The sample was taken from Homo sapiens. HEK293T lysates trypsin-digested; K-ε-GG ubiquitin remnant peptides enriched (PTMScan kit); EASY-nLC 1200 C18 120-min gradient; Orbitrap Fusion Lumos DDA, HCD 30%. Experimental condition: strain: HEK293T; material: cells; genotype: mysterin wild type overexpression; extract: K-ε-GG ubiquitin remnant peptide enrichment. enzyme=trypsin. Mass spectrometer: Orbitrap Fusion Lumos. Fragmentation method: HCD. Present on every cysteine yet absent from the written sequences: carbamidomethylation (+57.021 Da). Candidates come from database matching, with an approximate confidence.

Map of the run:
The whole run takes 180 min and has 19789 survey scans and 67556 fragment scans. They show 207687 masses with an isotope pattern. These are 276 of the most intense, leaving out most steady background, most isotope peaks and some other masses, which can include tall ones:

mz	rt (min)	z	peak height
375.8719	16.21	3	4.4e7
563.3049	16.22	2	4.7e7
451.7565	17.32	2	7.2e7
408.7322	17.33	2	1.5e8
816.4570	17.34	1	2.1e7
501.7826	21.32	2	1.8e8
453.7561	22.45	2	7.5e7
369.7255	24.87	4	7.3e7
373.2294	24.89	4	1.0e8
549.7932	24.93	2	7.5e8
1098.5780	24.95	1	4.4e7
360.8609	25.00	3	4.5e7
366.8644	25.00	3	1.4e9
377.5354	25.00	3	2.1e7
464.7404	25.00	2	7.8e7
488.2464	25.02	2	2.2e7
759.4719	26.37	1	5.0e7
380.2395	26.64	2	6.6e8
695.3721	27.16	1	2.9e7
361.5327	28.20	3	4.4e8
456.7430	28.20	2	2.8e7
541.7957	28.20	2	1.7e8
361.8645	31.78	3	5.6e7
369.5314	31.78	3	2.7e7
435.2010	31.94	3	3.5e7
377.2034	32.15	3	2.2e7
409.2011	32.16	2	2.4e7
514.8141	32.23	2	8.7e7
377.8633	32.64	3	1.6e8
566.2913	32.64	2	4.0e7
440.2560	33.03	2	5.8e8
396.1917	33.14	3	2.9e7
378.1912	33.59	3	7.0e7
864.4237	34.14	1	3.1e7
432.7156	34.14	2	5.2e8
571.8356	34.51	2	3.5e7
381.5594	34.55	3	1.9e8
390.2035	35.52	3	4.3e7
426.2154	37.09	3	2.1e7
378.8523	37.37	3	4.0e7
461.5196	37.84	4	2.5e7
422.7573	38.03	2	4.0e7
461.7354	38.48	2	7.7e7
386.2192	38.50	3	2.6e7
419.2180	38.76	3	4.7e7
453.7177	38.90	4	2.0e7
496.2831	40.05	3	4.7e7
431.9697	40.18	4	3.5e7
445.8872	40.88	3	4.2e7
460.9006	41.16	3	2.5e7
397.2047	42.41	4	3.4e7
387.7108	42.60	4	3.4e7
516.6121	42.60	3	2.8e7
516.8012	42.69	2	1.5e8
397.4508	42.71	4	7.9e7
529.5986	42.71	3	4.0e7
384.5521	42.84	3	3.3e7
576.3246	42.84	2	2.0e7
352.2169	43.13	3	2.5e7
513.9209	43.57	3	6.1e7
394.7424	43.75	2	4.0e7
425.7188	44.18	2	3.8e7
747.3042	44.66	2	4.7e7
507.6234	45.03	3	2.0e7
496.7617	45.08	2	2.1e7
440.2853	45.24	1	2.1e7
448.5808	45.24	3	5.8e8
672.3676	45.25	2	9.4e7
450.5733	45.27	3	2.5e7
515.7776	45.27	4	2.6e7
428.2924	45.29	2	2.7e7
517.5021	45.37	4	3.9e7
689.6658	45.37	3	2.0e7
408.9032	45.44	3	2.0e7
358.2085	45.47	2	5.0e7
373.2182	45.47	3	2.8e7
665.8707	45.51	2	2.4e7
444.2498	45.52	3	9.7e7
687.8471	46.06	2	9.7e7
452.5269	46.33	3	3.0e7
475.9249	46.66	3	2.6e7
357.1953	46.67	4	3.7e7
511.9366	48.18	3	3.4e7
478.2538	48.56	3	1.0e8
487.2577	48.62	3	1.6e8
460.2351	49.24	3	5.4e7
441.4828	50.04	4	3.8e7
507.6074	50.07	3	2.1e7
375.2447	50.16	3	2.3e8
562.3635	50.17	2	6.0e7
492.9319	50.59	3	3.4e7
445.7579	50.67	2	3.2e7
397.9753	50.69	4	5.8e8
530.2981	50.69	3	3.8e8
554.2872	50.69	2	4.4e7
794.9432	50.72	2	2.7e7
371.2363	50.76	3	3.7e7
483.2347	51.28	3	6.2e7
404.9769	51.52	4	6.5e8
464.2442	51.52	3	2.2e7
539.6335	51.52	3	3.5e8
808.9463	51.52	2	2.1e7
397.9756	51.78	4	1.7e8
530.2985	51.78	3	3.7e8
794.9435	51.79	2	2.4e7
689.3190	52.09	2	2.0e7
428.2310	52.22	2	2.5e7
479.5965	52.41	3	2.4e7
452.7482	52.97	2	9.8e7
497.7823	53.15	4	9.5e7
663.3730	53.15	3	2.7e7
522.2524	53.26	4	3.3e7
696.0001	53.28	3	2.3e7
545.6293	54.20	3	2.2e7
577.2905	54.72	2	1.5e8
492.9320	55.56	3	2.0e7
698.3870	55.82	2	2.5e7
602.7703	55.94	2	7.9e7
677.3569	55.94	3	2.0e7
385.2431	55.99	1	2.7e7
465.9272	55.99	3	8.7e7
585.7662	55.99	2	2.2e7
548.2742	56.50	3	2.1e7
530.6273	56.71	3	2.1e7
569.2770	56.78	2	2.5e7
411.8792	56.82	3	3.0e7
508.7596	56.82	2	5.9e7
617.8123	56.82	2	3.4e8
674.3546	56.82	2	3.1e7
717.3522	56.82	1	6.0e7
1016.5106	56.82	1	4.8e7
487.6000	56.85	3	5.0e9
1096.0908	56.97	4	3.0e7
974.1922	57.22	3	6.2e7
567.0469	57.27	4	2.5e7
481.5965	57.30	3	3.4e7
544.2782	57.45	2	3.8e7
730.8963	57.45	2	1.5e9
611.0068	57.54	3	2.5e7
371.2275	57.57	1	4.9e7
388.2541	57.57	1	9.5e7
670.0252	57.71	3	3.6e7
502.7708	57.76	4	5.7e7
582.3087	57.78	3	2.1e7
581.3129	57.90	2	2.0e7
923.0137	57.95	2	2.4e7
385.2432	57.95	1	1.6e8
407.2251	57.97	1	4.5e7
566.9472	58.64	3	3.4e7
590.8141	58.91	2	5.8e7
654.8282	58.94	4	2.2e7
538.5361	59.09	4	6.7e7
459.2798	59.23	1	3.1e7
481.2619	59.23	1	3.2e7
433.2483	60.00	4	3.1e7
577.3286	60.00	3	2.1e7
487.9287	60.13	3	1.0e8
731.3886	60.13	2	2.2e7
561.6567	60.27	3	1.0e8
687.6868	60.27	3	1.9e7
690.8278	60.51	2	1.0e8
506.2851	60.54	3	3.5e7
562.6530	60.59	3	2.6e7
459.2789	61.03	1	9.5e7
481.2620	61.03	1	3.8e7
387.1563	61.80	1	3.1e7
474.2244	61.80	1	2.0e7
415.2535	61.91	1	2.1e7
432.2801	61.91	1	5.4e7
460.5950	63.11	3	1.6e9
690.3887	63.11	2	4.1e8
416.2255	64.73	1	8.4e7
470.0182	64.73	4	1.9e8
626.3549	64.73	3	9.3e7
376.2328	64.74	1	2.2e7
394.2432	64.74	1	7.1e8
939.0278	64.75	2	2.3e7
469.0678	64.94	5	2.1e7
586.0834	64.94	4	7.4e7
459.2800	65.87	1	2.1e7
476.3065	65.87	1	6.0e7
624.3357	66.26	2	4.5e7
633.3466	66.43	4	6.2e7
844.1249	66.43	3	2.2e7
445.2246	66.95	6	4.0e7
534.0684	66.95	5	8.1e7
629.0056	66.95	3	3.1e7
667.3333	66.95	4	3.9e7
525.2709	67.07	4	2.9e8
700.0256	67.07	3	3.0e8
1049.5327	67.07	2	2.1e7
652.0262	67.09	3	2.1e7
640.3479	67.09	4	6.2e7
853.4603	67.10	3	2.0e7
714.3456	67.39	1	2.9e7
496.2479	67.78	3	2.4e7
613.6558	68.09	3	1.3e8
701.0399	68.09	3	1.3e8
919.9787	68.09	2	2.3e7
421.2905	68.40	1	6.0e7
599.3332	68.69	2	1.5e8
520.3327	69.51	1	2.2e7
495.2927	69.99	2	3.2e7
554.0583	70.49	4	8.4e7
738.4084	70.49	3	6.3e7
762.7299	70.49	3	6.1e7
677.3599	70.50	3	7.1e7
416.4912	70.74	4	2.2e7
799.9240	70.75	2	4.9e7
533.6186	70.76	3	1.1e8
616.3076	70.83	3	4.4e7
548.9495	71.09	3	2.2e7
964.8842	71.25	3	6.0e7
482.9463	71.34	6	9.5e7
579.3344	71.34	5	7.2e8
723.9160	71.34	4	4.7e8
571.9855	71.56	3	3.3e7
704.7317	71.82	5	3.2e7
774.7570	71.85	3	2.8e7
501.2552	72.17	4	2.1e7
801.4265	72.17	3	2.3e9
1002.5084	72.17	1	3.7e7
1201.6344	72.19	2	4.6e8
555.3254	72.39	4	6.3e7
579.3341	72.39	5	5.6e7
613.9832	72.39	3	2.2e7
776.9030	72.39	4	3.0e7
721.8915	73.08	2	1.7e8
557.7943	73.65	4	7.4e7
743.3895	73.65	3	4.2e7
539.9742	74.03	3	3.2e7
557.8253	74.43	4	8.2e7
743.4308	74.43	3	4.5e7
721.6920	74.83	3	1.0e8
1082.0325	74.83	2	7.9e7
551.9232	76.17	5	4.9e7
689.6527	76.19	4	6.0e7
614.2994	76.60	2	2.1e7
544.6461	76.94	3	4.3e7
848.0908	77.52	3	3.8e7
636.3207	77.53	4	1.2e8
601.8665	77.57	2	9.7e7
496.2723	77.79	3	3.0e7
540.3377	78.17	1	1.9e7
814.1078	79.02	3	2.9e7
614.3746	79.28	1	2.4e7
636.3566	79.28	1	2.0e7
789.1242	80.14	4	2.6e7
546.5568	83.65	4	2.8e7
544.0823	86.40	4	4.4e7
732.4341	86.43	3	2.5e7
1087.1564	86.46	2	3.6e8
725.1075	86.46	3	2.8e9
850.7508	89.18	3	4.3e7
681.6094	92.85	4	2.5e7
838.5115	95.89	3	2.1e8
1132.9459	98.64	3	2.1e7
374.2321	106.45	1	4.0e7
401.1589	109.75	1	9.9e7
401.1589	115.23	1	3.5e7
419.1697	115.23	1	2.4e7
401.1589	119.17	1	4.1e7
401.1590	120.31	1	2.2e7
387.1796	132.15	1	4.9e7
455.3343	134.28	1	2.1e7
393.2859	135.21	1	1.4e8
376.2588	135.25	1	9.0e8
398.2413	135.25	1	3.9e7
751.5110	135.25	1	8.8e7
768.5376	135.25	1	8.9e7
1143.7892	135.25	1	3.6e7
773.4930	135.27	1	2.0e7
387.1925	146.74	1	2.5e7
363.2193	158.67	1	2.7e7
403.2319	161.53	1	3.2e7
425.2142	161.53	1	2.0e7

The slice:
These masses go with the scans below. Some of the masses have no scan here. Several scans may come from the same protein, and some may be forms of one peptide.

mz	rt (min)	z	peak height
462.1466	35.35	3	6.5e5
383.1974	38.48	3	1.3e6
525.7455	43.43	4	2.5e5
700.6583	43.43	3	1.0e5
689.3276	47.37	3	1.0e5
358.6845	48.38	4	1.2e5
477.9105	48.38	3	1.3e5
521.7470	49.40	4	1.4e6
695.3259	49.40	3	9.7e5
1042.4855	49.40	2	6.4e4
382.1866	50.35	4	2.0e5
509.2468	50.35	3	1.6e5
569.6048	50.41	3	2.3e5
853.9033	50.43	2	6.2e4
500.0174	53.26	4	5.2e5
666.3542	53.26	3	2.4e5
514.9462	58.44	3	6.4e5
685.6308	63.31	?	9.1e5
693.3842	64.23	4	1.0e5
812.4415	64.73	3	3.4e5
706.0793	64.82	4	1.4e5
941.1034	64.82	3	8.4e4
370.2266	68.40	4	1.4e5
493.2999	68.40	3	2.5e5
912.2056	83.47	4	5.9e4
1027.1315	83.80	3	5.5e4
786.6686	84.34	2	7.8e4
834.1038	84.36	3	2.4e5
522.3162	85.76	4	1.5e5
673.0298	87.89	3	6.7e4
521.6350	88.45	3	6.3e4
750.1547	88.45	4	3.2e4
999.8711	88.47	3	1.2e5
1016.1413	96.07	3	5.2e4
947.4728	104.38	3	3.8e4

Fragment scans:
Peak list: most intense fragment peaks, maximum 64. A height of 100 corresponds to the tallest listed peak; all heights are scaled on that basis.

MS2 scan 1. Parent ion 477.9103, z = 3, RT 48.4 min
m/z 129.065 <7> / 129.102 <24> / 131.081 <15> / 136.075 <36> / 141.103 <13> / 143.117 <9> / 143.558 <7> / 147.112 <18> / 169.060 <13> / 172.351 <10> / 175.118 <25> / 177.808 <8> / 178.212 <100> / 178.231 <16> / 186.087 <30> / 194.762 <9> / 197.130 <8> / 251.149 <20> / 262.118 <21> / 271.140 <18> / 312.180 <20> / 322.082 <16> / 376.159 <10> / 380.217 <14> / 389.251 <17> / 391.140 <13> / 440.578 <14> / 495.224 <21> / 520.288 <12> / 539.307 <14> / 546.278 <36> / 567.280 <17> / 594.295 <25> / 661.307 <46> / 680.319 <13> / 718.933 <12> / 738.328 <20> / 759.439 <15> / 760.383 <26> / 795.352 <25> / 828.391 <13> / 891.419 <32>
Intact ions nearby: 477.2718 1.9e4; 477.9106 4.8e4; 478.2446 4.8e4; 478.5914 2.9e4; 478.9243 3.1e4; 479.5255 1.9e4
Marked peaks:
169.060  b2-NH3
175.118  y1
186.087  b2
312.180  y2
546.278  y4
567.280  y8^2
661.307  y5
760.383  y6
891.419  y7
Peptide call: GQLK[GG]MVDSFHR
Certainty: firm
Source protein: Liprin-alpha-3 (PPFIA3, O75145) (or a close relative)

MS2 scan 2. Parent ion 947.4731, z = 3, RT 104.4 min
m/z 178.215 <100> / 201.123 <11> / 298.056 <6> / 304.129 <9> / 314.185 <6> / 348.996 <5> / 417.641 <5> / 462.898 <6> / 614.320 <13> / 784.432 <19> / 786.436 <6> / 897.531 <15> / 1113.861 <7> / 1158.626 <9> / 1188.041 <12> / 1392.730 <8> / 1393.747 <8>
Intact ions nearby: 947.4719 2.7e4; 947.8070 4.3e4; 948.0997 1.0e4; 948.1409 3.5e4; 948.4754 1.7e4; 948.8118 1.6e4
Marked peaks:
201.123  b2
614.320  y5
784.432  y7
1158.626  y10
1392.730  y12
Peptide call: TVVN[Deamidated]GK[GG]ECINFASFNFLGLLDNPR
Certainty: fair
Other candidates: TVVNGK[GG]ECIN[Deamidated]FASFNFLGLLDNPR [speculative]
Source protein: Serine palmitoyltransferase 1 (SPTLC1, O15269)

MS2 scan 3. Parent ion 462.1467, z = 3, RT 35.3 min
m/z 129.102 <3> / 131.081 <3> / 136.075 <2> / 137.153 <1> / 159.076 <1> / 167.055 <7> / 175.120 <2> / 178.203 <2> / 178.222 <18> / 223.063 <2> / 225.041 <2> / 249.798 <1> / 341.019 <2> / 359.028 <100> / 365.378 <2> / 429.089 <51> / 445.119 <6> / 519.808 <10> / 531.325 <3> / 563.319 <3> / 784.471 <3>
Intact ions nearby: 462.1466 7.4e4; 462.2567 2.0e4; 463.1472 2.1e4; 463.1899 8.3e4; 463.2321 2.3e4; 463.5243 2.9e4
Marked peaks: nothing assigned
Peptide call: no peptide assigned

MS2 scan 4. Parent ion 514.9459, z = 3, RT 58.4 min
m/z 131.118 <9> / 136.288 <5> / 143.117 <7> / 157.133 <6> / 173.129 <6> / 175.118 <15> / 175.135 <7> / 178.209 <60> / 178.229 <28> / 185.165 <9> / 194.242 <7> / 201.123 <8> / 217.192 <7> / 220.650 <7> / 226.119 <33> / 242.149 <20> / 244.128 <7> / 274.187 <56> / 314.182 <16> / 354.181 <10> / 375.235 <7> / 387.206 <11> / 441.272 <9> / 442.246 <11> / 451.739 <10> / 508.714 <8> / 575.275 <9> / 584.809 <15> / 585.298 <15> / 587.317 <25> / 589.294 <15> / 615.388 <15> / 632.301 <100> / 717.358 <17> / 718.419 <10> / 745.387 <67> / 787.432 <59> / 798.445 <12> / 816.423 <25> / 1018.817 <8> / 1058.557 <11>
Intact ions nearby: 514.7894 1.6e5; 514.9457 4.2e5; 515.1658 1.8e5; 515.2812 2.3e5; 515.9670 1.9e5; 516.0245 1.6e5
Marked peaks:
175.118  y1
226.119  b3-H2O
242.149  internal IQ
244.128  b3
274.187  y2
314.182  internal K[GG]A
575.275  y5
584.809  y10-H2O^2
585.298  y10-NH3^2
632.301  y6
745.387  y7
798.445  b7
816.423  y8
1058.557  y9
Peptide call: GSVIQK[GG]ALGGEDVR
Certainty: firm
Source protein: Alpha-2-HS-glycoprotein (AHSG, P12763, Bos taurus), a common contaminant

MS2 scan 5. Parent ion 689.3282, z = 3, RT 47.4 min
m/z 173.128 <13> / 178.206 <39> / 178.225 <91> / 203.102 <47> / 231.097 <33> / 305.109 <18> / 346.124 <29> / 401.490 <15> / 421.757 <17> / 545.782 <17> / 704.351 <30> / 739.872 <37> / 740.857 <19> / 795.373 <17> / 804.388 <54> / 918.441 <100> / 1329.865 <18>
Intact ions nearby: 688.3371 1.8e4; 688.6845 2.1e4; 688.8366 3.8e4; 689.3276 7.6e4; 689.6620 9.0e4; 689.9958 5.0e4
Marked peaks:
203.102  a2
231.097  b2
346.124  b3
545.782  y8^2
704.351  y11^2
739.872  y12^2
795.373  y13-H2O^2
804.388  y13^2
918.441  y15^2
Peptide call: TEDLEATSEHFKTTSQK[GG]
Certainty: fair
Other candidates: TEDLEATSEHFK[GG]TTSQK [speculative]
Localization is not certain.
Source protein: Vesicle-associated membrane protein 8 (VAMP8, Q9BV40)

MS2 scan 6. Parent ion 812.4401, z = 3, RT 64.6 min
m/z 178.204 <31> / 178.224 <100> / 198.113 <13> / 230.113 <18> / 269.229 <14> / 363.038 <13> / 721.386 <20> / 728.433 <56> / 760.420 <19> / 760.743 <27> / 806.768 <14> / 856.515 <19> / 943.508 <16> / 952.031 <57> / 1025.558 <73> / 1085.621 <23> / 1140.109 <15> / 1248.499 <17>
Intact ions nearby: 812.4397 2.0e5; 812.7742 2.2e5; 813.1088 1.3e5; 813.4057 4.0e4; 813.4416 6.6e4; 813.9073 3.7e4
Marked peaks:
230.113  internal TQ
728.433  y6
806.768  precursor-NH3^3
856.515  y7
943.508  y15-NH3^2
952.031  y15^2
1025.558  y16^2
1085.621  y9
1140.109  y18^2
Peptide call: GVTQFGNK[GG]YIQQTKPLTLER
Certainty: good
Source protein: Cleavage and polyadenylation specificity factor subunit 5 (NUDT21, O43809)

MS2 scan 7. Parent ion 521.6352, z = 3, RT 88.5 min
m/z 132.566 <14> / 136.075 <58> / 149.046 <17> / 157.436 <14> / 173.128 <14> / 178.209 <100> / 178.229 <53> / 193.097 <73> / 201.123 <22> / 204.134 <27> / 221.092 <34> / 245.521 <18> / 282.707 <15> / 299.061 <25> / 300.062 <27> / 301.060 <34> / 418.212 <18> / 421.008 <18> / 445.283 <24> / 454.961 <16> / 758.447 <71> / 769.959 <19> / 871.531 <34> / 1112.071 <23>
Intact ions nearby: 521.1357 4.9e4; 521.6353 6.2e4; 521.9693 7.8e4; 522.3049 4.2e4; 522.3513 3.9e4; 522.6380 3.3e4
Marked peaks:
136.075  immonium Y
173.128  internal SL-CO
193.097  a2
201.123  internal SL
204.134  y2
221.092  b2
445.283  y5
758.447  y7
871.531  y8
Peptide call: GYSLASLLAK[GG]VAAGK
Certainty: good
Source protein: Dual E2 ubiquitin-conjugating enzyme/E3 ubiquitin-protein ligase BIRC6 (BIRC6, Q9NR09)

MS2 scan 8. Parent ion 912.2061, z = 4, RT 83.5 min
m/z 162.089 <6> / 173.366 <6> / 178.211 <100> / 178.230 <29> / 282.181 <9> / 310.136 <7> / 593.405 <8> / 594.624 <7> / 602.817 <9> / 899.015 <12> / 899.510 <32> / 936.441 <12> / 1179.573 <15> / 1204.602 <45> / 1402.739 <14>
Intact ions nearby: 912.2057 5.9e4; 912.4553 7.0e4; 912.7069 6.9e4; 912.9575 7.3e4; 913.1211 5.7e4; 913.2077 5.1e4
Marked peaks:
282.181  internal PAI
593.405  internal PAIIVV
602.817  y11^2
899.015  y17^2
1204.602  y11
1402.739  y13
Peptide call: ISK[GG]INSNYEFCDTYPAIIVVPTSVKDDDLSK
Certainty: tentative
Source protein: Phosphatidylinositol-3-phosphate phosphatase MTMR1 (MTMR1, Q13613), if the peptide is right

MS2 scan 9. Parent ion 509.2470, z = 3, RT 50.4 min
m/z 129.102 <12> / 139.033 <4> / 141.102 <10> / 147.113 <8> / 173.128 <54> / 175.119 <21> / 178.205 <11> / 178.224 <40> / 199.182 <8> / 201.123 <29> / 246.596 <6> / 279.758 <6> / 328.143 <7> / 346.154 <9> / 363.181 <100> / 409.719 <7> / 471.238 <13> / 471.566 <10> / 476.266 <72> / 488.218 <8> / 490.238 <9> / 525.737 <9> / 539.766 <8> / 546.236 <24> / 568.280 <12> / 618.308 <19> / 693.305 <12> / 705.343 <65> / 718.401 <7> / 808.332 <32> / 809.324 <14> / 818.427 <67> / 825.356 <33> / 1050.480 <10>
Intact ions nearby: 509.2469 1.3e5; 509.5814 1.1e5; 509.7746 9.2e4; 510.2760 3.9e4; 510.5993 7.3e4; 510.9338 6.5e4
Marked peaks:
175.119  y1
346.154  y3-NH3
363.181  y3
476.266  y4
525.737  b7^2
546.236  b4
693.305  b5
718.401  y5
808.332  b6
1050.480  b7
Peptide call: MREEFDK[GG]IGMR
Certainty: firm
Source protein: Cleavage and polyadenylation specificity factor subunit 5 (NUDT21, O43809)

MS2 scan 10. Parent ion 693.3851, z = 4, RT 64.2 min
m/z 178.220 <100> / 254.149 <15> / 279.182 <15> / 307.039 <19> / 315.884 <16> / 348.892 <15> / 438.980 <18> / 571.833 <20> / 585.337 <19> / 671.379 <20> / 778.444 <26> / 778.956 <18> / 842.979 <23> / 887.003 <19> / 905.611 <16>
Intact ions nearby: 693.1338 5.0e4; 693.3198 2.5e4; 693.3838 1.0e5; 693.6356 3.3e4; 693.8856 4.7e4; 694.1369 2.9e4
Marked peaks:
254.149  b3-H2O
571.833  y12^2
585.337  y6
671.379  y14^2
778.444  y16^2
Peptide call: GTIK[GG]VIDGTSGATLQASALSAKPGGQVK with an M+1 precursor
Certainty: tentative
Source protein: Dual E2 ubiquitin-conjugating enzyme/E3 ubiquitin-protein ligase BIRC6 (BIRC6, Q9NR09), if the peptide is right

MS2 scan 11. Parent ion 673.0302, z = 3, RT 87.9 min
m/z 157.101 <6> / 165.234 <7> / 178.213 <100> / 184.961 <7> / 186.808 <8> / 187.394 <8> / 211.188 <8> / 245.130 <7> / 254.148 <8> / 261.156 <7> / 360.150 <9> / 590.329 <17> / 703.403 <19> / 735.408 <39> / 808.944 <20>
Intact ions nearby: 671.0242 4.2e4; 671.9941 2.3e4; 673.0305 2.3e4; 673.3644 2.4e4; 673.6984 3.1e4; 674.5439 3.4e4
Marked peaks:
254.148  b3-H2O
590.329  y5
703.403  y6
735.408  y12^2
808.944  y13^2
Peptide call: GLTEFPADLQK[GG]LTSNLR
Certainty: good
Source protein: Leucine-rich repeat-containing protein 57 (LRRC57, Q8N9N7)

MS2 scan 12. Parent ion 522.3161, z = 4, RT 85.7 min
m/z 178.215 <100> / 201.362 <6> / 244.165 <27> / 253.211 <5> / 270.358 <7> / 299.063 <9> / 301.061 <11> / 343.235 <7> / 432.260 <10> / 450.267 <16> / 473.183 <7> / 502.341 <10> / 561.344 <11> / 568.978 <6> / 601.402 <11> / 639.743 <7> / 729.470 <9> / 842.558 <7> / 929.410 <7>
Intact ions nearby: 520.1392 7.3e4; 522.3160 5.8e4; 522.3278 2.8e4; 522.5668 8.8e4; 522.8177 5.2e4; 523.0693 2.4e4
Marked peaks:
244.165  y2
343.235  y3
502.341  b4
561.344  y5
601.402  b5
729.470  b6
842.558  b7
Peptide call: KLFLVQLQEK[GG]ALFAVPK
Certainty: good
Source protein: Cleavage and polyadenylation specificity factor subunit 5 (NUDT21, O43809)

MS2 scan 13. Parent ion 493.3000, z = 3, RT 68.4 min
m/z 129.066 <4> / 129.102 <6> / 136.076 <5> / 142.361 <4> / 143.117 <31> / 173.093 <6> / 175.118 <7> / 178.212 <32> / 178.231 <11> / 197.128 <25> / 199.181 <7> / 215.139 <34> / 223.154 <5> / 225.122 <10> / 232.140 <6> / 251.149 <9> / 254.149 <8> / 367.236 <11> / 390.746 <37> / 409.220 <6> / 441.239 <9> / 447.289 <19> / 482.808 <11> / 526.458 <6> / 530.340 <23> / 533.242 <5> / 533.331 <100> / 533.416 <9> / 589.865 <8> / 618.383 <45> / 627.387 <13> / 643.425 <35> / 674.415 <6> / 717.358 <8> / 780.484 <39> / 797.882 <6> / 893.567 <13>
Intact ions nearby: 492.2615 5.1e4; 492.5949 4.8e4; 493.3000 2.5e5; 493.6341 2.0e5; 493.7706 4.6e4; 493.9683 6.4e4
Marked peaks:
173.093  internal TA
175.118  y1
215.139  a2
223.154  internal LH-CO
225.122  b2-H2O
251.149  internal LH
390.746  y5^2
447.289  y6^2
482.808  y7^2
530.340  y3
533.331  y8^2
618.383  y10^2
643.425  y4
780.484  y5
893.567  y6
Peptide call: ELGITALHIK[GG]LR
Certainty: firm
Source protein: Small ribosomal subunit protein uS11 (RPS14, P62263)

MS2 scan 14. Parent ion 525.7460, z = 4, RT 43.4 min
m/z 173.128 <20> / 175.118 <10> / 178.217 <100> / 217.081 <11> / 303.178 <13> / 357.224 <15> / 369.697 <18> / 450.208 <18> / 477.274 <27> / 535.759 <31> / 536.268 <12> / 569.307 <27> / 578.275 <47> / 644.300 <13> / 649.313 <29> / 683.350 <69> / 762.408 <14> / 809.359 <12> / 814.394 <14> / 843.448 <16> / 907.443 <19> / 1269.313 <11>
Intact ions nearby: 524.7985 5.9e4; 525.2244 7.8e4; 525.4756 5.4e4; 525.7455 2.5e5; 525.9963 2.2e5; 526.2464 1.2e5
Marked peaks:
173.128  a2
175.118  y1
217.081  internal SE
303.178  y2
357.224  b3
450.208  y3
535.759  y7^2
569.307  b5
578.275  y4
683.350  b6
814.394  b7
843.448  y6-CH4SO
907.443  y6
Peptide call: SIRPDNMSEYSK[GG]QM[Oxidation]QR
Certainty: firm
Source protein: Histone deacetylase 1 (HDAC1, Q13547) (or a close relative)

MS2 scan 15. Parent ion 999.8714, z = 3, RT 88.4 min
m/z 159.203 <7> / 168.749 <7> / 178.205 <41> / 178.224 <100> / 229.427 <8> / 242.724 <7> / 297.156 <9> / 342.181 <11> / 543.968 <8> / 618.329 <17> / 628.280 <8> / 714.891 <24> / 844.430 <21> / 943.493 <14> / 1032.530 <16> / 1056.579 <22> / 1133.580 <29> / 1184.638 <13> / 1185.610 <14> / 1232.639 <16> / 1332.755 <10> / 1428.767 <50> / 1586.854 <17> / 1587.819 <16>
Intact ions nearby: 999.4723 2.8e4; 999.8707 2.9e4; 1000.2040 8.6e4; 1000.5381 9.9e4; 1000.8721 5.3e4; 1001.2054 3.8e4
Marked peaks:
342.181  b3
618.329  b5
714.891  y12^2
844.430  b7
943.493  b8
1032.530  y8
1056.579  b9
1133.580  y9
1184.638  b10
1232.639  y10
1428.767  y12
1586.854  y14
Peptide call: LPMLYPEVIQQVSAPVVTSTTQEK[GG]PK
Certainty: good
Source protein: Dual E2 ubiquitin-conjugating enzyme/E3 ubiquitin-protein ligase BIRC6 (BIRC6, Q9NR09)

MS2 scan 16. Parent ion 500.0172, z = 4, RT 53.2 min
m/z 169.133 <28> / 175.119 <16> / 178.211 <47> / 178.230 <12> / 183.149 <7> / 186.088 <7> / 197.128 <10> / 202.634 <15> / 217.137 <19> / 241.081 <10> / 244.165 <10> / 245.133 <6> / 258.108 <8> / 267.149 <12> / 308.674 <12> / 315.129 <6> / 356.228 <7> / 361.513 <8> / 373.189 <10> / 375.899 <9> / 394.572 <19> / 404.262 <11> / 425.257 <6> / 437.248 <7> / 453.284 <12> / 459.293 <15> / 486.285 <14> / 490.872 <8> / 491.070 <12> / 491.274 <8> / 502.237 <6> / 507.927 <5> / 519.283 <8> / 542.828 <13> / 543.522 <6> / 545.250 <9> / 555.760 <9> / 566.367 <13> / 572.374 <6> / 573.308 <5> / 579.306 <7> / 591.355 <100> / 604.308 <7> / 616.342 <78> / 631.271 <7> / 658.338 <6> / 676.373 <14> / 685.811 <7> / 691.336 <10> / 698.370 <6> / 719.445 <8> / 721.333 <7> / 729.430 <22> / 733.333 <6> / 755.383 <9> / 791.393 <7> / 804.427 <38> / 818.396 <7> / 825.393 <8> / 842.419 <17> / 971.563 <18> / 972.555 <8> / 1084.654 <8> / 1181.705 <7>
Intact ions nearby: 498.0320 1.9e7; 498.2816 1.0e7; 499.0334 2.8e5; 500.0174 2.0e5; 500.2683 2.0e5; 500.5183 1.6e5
Marked peaks:
175.119  y1
186.088  internal GQ
202.634  y3^2
217.137  a2
245.133  b2
258.108  internal QE
308.674  y5^2
315.129  internal EGQ
356.228  internal LK[GG]
373.189  b3
394.572  y9^3
404.262  y3
453.284  internal PLK[GG]
486.285  y7^2
502.237  b4
519.283  y4
542.828  y8^2
566.367  internal PLK[GG]L
591.355  y9^2
616.342  y5
631.271  b5
729.430  y6
804.427  y13-NH3^2
971.563  y7
1084.654  y8
1181.705  y9
Peptide call: IMQEEGQPLK[GG]LPDTKR
Certainty: firm
Source protein: PAT complex subunit CCDC47 (CCDC47, Q96A33)

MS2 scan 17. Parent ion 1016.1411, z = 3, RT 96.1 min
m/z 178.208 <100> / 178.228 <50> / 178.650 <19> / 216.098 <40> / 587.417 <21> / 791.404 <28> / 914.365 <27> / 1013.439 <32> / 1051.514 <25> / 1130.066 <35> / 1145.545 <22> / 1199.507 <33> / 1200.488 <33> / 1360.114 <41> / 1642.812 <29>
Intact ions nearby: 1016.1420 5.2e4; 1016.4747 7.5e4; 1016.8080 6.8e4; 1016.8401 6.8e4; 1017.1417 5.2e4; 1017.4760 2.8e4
Marked peaks:
216.098  b3
791.404  b7
914.365  y8
1013.439  y9
1199.507  y11
Peptide call: SGAK[GG]YGLPDSLAILSEMGEVTDGMM[Oxidation]DTK
Certainty: speculative
Other candidates: SGAK[GG]YGLPDSLAILSEMGEVTDGM[Oxidation]MDTK [speculative]
Localization is not certain.
Source protein: PAT complex subunit CCDC47 (CCDC47, Q96A33), if the peptide is right

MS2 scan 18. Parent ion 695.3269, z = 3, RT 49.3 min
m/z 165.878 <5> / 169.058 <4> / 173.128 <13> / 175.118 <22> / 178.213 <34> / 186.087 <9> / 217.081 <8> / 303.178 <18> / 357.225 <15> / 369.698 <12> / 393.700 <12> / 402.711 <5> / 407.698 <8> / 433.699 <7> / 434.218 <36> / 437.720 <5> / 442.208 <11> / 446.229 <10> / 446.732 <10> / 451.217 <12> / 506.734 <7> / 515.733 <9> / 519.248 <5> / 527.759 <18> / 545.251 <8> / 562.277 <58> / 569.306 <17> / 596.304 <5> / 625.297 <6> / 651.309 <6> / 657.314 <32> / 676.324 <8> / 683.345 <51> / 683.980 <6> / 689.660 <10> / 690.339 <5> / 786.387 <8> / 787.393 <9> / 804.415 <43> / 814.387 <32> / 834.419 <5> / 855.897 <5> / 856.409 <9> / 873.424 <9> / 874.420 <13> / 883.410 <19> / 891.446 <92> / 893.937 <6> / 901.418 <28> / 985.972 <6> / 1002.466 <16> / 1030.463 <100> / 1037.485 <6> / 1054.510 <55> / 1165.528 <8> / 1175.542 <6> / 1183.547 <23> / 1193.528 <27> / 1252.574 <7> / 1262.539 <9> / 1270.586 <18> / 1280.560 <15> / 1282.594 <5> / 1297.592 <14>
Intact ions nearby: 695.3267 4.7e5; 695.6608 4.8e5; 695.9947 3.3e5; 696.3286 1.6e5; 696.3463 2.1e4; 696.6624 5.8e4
Relative to scan 14, the neutral mass is about 16.00 Da lighter. Recurring here: scan 14's b3, b5, b6, b7, y1 and y2. Shifted by that mass, divided by the ion's charge: scan 14's y3 to 434.218, y4 to 562.277, y6 to 891.446, y7^2 to 527.759.
Marked peaks:
173.128  a2
175.118  y1
217.081  internal SE
303.178  y2
357.225  b3
402.711  y5^2
407.698  b7^2
434.218  y3
442.208  b8-H2O^2
446.229  y6^2
446.732  y6^2+i
451.217  b8^2
506.734  b9-H2O^2
515.733  b9^2
519.248  y7-NH3^2
527.759  y7^2
545.251  y4-NH3
562.277  y4
569.306  b5
683.345  b6
787.393  y5-NH3
804.415  y5
814.387  b7
873.424  a8
874.420  y6-NH3
883.410  b8-H2O
891.446  y6
901.418  b8
1002.466  a9
1030.463  b9
1037.485  y7-NH3
1054.510  y7
1165.528  a10
1183.547  y8
1193.528  b10
1252.574  y9-H2O
1262.539  b11-H2O
1270.586  y9
1280.560  b11
Peptide call: SIRPDNMSEYSK[GG]QMQR
Certainty: firm
Source protein: Histone deacetylase 1 (HDAC1, Q13547) (or a close relative)

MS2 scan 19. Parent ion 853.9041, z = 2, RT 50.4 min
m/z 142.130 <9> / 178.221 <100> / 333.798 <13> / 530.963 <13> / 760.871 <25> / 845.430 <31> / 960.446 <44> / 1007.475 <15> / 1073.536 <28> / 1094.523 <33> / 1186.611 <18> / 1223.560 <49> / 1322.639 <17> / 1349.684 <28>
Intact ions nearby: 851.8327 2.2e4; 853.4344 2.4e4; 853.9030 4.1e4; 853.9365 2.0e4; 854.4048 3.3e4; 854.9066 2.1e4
Marked peaks:
760.871  y12^2
1007.475  y7
1094.523  y8
1223.560  y9
1322.639  y10
Peptide call: ADPTVESEEAFK[GG]NR
Certainty: good
Source protein: Mortality factor 4-like protein 2 (MORF4L2, Q15014)

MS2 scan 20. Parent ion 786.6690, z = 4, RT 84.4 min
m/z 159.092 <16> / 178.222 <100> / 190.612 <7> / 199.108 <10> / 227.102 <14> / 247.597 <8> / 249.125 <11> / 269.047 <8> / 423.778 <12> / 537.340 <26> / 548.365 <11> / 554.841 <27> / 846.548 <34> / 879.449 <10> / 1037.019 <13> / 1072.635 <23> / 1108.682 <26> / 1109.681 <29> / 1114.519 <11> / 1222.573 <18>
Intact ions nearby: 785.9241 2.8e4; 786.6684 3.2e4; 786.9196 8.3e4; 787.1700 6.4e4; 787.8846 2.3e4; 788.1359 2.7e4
Marked peaks:
159.092  immonium W
423.778  y8^2
537.340  y5
846.548  y8
879.449  b14^2
1072.635  y10
Peptide call: SDLTVK[GG]EKEELIEEWQPEPLVPPVPK
Certainty: speculative
Other candidates: SDLTVKEK[GG]EELIEEWQPEPLVPPVPK [speculative]
Localization is not certain.
Source protein: Serine palmitoyltransferase 1 (SPTLC1, O15269), if the peptide is right

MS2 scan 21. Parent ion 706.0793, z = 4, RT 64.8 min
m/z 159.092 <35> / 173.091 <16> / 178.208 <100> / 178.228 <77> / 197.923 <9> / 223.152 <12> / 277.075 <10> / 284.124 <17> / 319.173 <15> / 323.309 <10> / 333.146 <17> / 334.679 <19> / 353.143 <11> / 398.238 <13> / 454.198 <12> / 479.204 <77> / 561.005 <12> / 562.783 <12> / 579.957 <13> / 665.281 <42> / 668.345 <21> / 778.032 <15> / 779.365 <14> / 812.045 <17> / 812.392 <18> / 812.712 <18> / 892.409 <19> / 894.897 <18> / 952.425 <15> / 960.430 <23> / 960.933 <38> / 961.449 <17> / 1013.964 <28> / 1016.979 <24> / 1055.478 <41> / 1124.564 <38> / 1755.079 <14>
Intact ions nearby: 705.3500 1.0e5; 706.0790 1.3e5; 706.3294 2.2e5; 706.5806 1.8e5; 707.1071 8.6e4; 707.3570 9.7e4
Marked peaks:
159.092  immonium W
173.091  a2
284.124  b3-H2O
319.173  y3
333.146  y5^2
479.204  y4
665.281  y5
778.032  y18^3
892.409  y7
894.897  y14-NH3^2
960.430  y15^2
960.933  y15^2+i
1013.964  b17-NH3^2
1016.979  y16^2
1055.478  y8
Peptide call: EATSTGK[GG]LNQENEHIYNLWCSGR
Certainty: good
Source protein: PAT complex subunit CCDC47 (CCDC47, Q96A33)

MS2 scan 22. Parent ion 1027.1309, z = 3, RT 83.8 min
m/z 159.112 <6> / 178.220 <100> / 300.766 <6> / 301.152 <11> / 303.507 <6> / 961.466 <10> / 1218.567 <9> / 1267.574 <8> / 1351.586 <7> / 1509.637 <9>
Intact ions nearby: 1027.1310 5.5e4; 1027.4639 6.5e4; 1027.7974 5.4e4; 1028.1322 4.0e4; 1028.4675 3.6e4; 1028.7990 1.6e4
Marked peaks:
159.112  a2
301.152  b3
961.466  y8
1218.567  y10
1267.574  y20-NH3^2
1351.586  b22-H2O^2
1509.637  y12
Peptide call: SVNLDQWTQEQIQCMQEMGNGK[GG]ANR
Certainty: tentative
Source protein: Stromal membrane-associated protein 2 (SMAP2, Q8WU79), if the peptide is right

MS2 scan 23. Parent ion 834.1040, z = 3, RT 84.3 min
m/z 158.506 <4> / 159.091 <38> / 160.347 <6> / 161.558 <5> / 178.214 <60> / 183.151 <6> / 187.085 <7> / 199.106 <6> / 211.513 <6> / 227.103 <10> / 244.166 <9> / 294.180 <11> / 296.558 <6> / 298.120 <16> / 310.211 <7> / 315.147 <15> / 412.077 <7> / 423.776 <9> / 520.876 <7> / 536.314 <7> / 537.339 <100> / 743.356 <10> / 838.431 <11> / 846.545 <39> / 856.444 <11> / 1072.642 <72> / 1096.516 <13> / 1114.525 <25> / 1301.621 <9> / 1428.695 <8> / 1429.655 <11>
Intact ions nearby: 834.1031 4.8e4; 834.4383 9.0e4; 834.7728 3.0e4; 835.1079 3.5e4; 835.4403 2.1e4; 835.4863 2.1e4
Marked peaks:
159.091  immonium W
199.106  internal PE-CO
227.103  internal PE
244.166  y2
294.180  internal VPP
310.211  internal PLV
315.147  internal WQ
423.776  y8^2
537.339  y5
743.356  b5
838.431  b6-H2O
846.545  y8
856.444  b6
1072.642  y10
1096.516  b8-H2O
1114.525  b8
Peptide call: EK[GG]EELIEEWQPEPLVPPVPK
Certainty: good
Source protein: Serine palmitoyltransferase 1 (SPTLC1, O15269)

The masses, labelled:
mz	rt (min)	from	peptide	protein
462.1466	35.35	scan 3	unassigned	-
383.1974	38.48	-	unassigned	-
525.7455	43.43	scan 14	SIRPDNMSEYSK[GG]QM[Oxidation]QR	HDAC1 (or a close relative)
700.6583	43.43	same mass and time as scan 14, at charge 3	SIRPDNMSEYSK[GG]QM[Oxidation]QR	HDAC1 (or a close relative)
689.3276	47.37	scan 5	TEDLEATSEHFKTTSQK[GG] (site uncertain)	VAMP8
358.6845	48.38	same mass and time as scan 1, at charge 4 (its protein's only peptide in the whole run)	GQLK[GG]MVDSFHR	PPFIA3 (or a close relative) (rests on one peptide)
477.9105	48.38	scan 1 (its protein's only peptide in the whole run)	GQLK[GG]MVDSFHR	PPFIA3 (or a close relative) (rests on one peptide)
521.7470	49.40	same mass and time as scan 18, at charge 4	SIRPDNMSEYSK[GG]QMQR	HDAC1 (or a close relative)
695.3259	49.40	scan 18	SIRPDNMSEYSK[GG]QMQR	HDAC1 (or a close relative)
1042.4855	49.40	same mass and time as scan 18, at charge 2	SIRPDNMSEYSK[GG]QMQR	HDAC1 (or a close relative)
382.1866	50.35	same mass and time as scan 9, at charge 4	MREEFDK[GG]IGMR	NUDT21
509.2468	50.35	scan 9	MREEFDK[GG]IGMR	NUDT21
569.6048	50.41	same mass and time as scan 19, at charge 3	ADPTVESEEAFK[GG]NR	MORF4L2
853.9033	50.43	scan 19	ADPTVESEEAFK[GG]NR	MORF4L2
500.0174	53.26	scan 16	IMQEEGQPLK[GG]LPDTKR	CCDC47
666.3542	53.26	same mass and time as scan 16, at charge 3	IMQEEGQPLK[GG]LPDTKR	CCDC47
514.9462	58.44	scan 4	GSVIQK[GG]ALGGEDVR	AHSG of Bos taurus, a contaminant
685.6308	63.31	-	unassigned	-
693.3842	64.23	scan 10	GTIK[GG]VIDGTSGATLQASALSAKPGGQVK with an M+1 precursor (uncertain)	BIRC6, if the peptide is right
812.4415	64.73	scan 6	GVTQFGNK[GG]YIQQTKPLTLER	NUDT21
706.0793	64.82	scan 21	EATSTGK[GG]LNQENEHIYNLWCSGR	CCDC47
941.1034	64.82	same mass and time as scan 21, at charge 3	EATSTGK[GG]LNQENEHIYNLWCSGR	CCDC47
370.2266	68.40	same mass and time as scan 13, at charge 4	ELGITALHIK[GG]LR	RPS14
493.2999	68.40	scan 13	ELGITALHIK[GG]LR	RPS14
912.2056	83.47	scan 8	ISK[GG]INSNYEFCDTYPAIIVVPTSVKDDDLSK (uncertain)	MTMR1, if the peptide is right
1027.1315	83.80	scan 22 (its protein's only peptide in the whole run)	SVNLDQWTQEQIQCMQEMGNGK[GG]ANR (uncertain)	SMAP2, if the peptide is right (rests on one peptide)
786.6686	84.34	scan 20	SDLTVK[GG]EKEELIEEWQPEPLVPPVPK (only a guess)	SPTLC1, if the peptide is right
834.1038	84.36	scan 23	EK[GG]EELIEEWQPEPLVPPVPK	SPTLC1
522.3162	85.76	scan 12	KLFLVQLQEK[GG]ALFAVPK	NUDT21
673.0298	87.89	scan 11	GLTEFPADLQK[GG]LTSNLR	LRRC57
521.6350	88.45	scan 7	GYSLASLLAK[GG]VAAGK	BIRC6
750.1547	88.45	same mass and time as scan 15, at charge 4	LPMLYPEVIQQVSAPVVTSTTQEK[GG]PK	BIRC6
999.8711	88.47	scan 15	LPMLYPEVIQQVSAPVVTSTTQEK[GG]PK	BIRC6
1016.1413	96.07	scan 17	SGAK[GG]YGLPDSLAILSEMGEVTDGMM[Oxidation]DTK (only a guess)	CCDC47, if the peptide is right
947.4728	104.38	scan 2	TVVN[Deamidated]GK[GG]ECINFASFNFLGLLDNPR (uncertain)	SPTLC1

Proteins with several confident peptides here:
- Scans 2 and 23: 2 peptides of Serine palmitoyltransferase 1 (SPTLC1, O15269). These scans cover residues 56-75 and 93-116 of its 473 residues. Scan 20 may belong here too.
- Scans 6, 9 and 12: 3 peptides of Cleavage and polyadenylation specificity factor subunit 5 (NUDT21, O43809). These scans cover residues 16-35, 67-77 and 173-189 of its 227 residues.
- Scans 7 and 15: 2 peptides of Dual E2 ubiquitin-conjugating enzyme/E3 ubiquitin-protein ligase BIRC6 (BIRC6, Q9NR09). These scans cover residues 1256-1270 and 4087-4112 of its 4857 residues. Scan 10 may belong here too.
- Scans 16 and 21: 2 peptides of PAT complex subunit CCDC47 (CCDC47, Q96A33). These scans cover residues 190-212 and 342-357 of its 483 residues. Scan 17 may belong here too.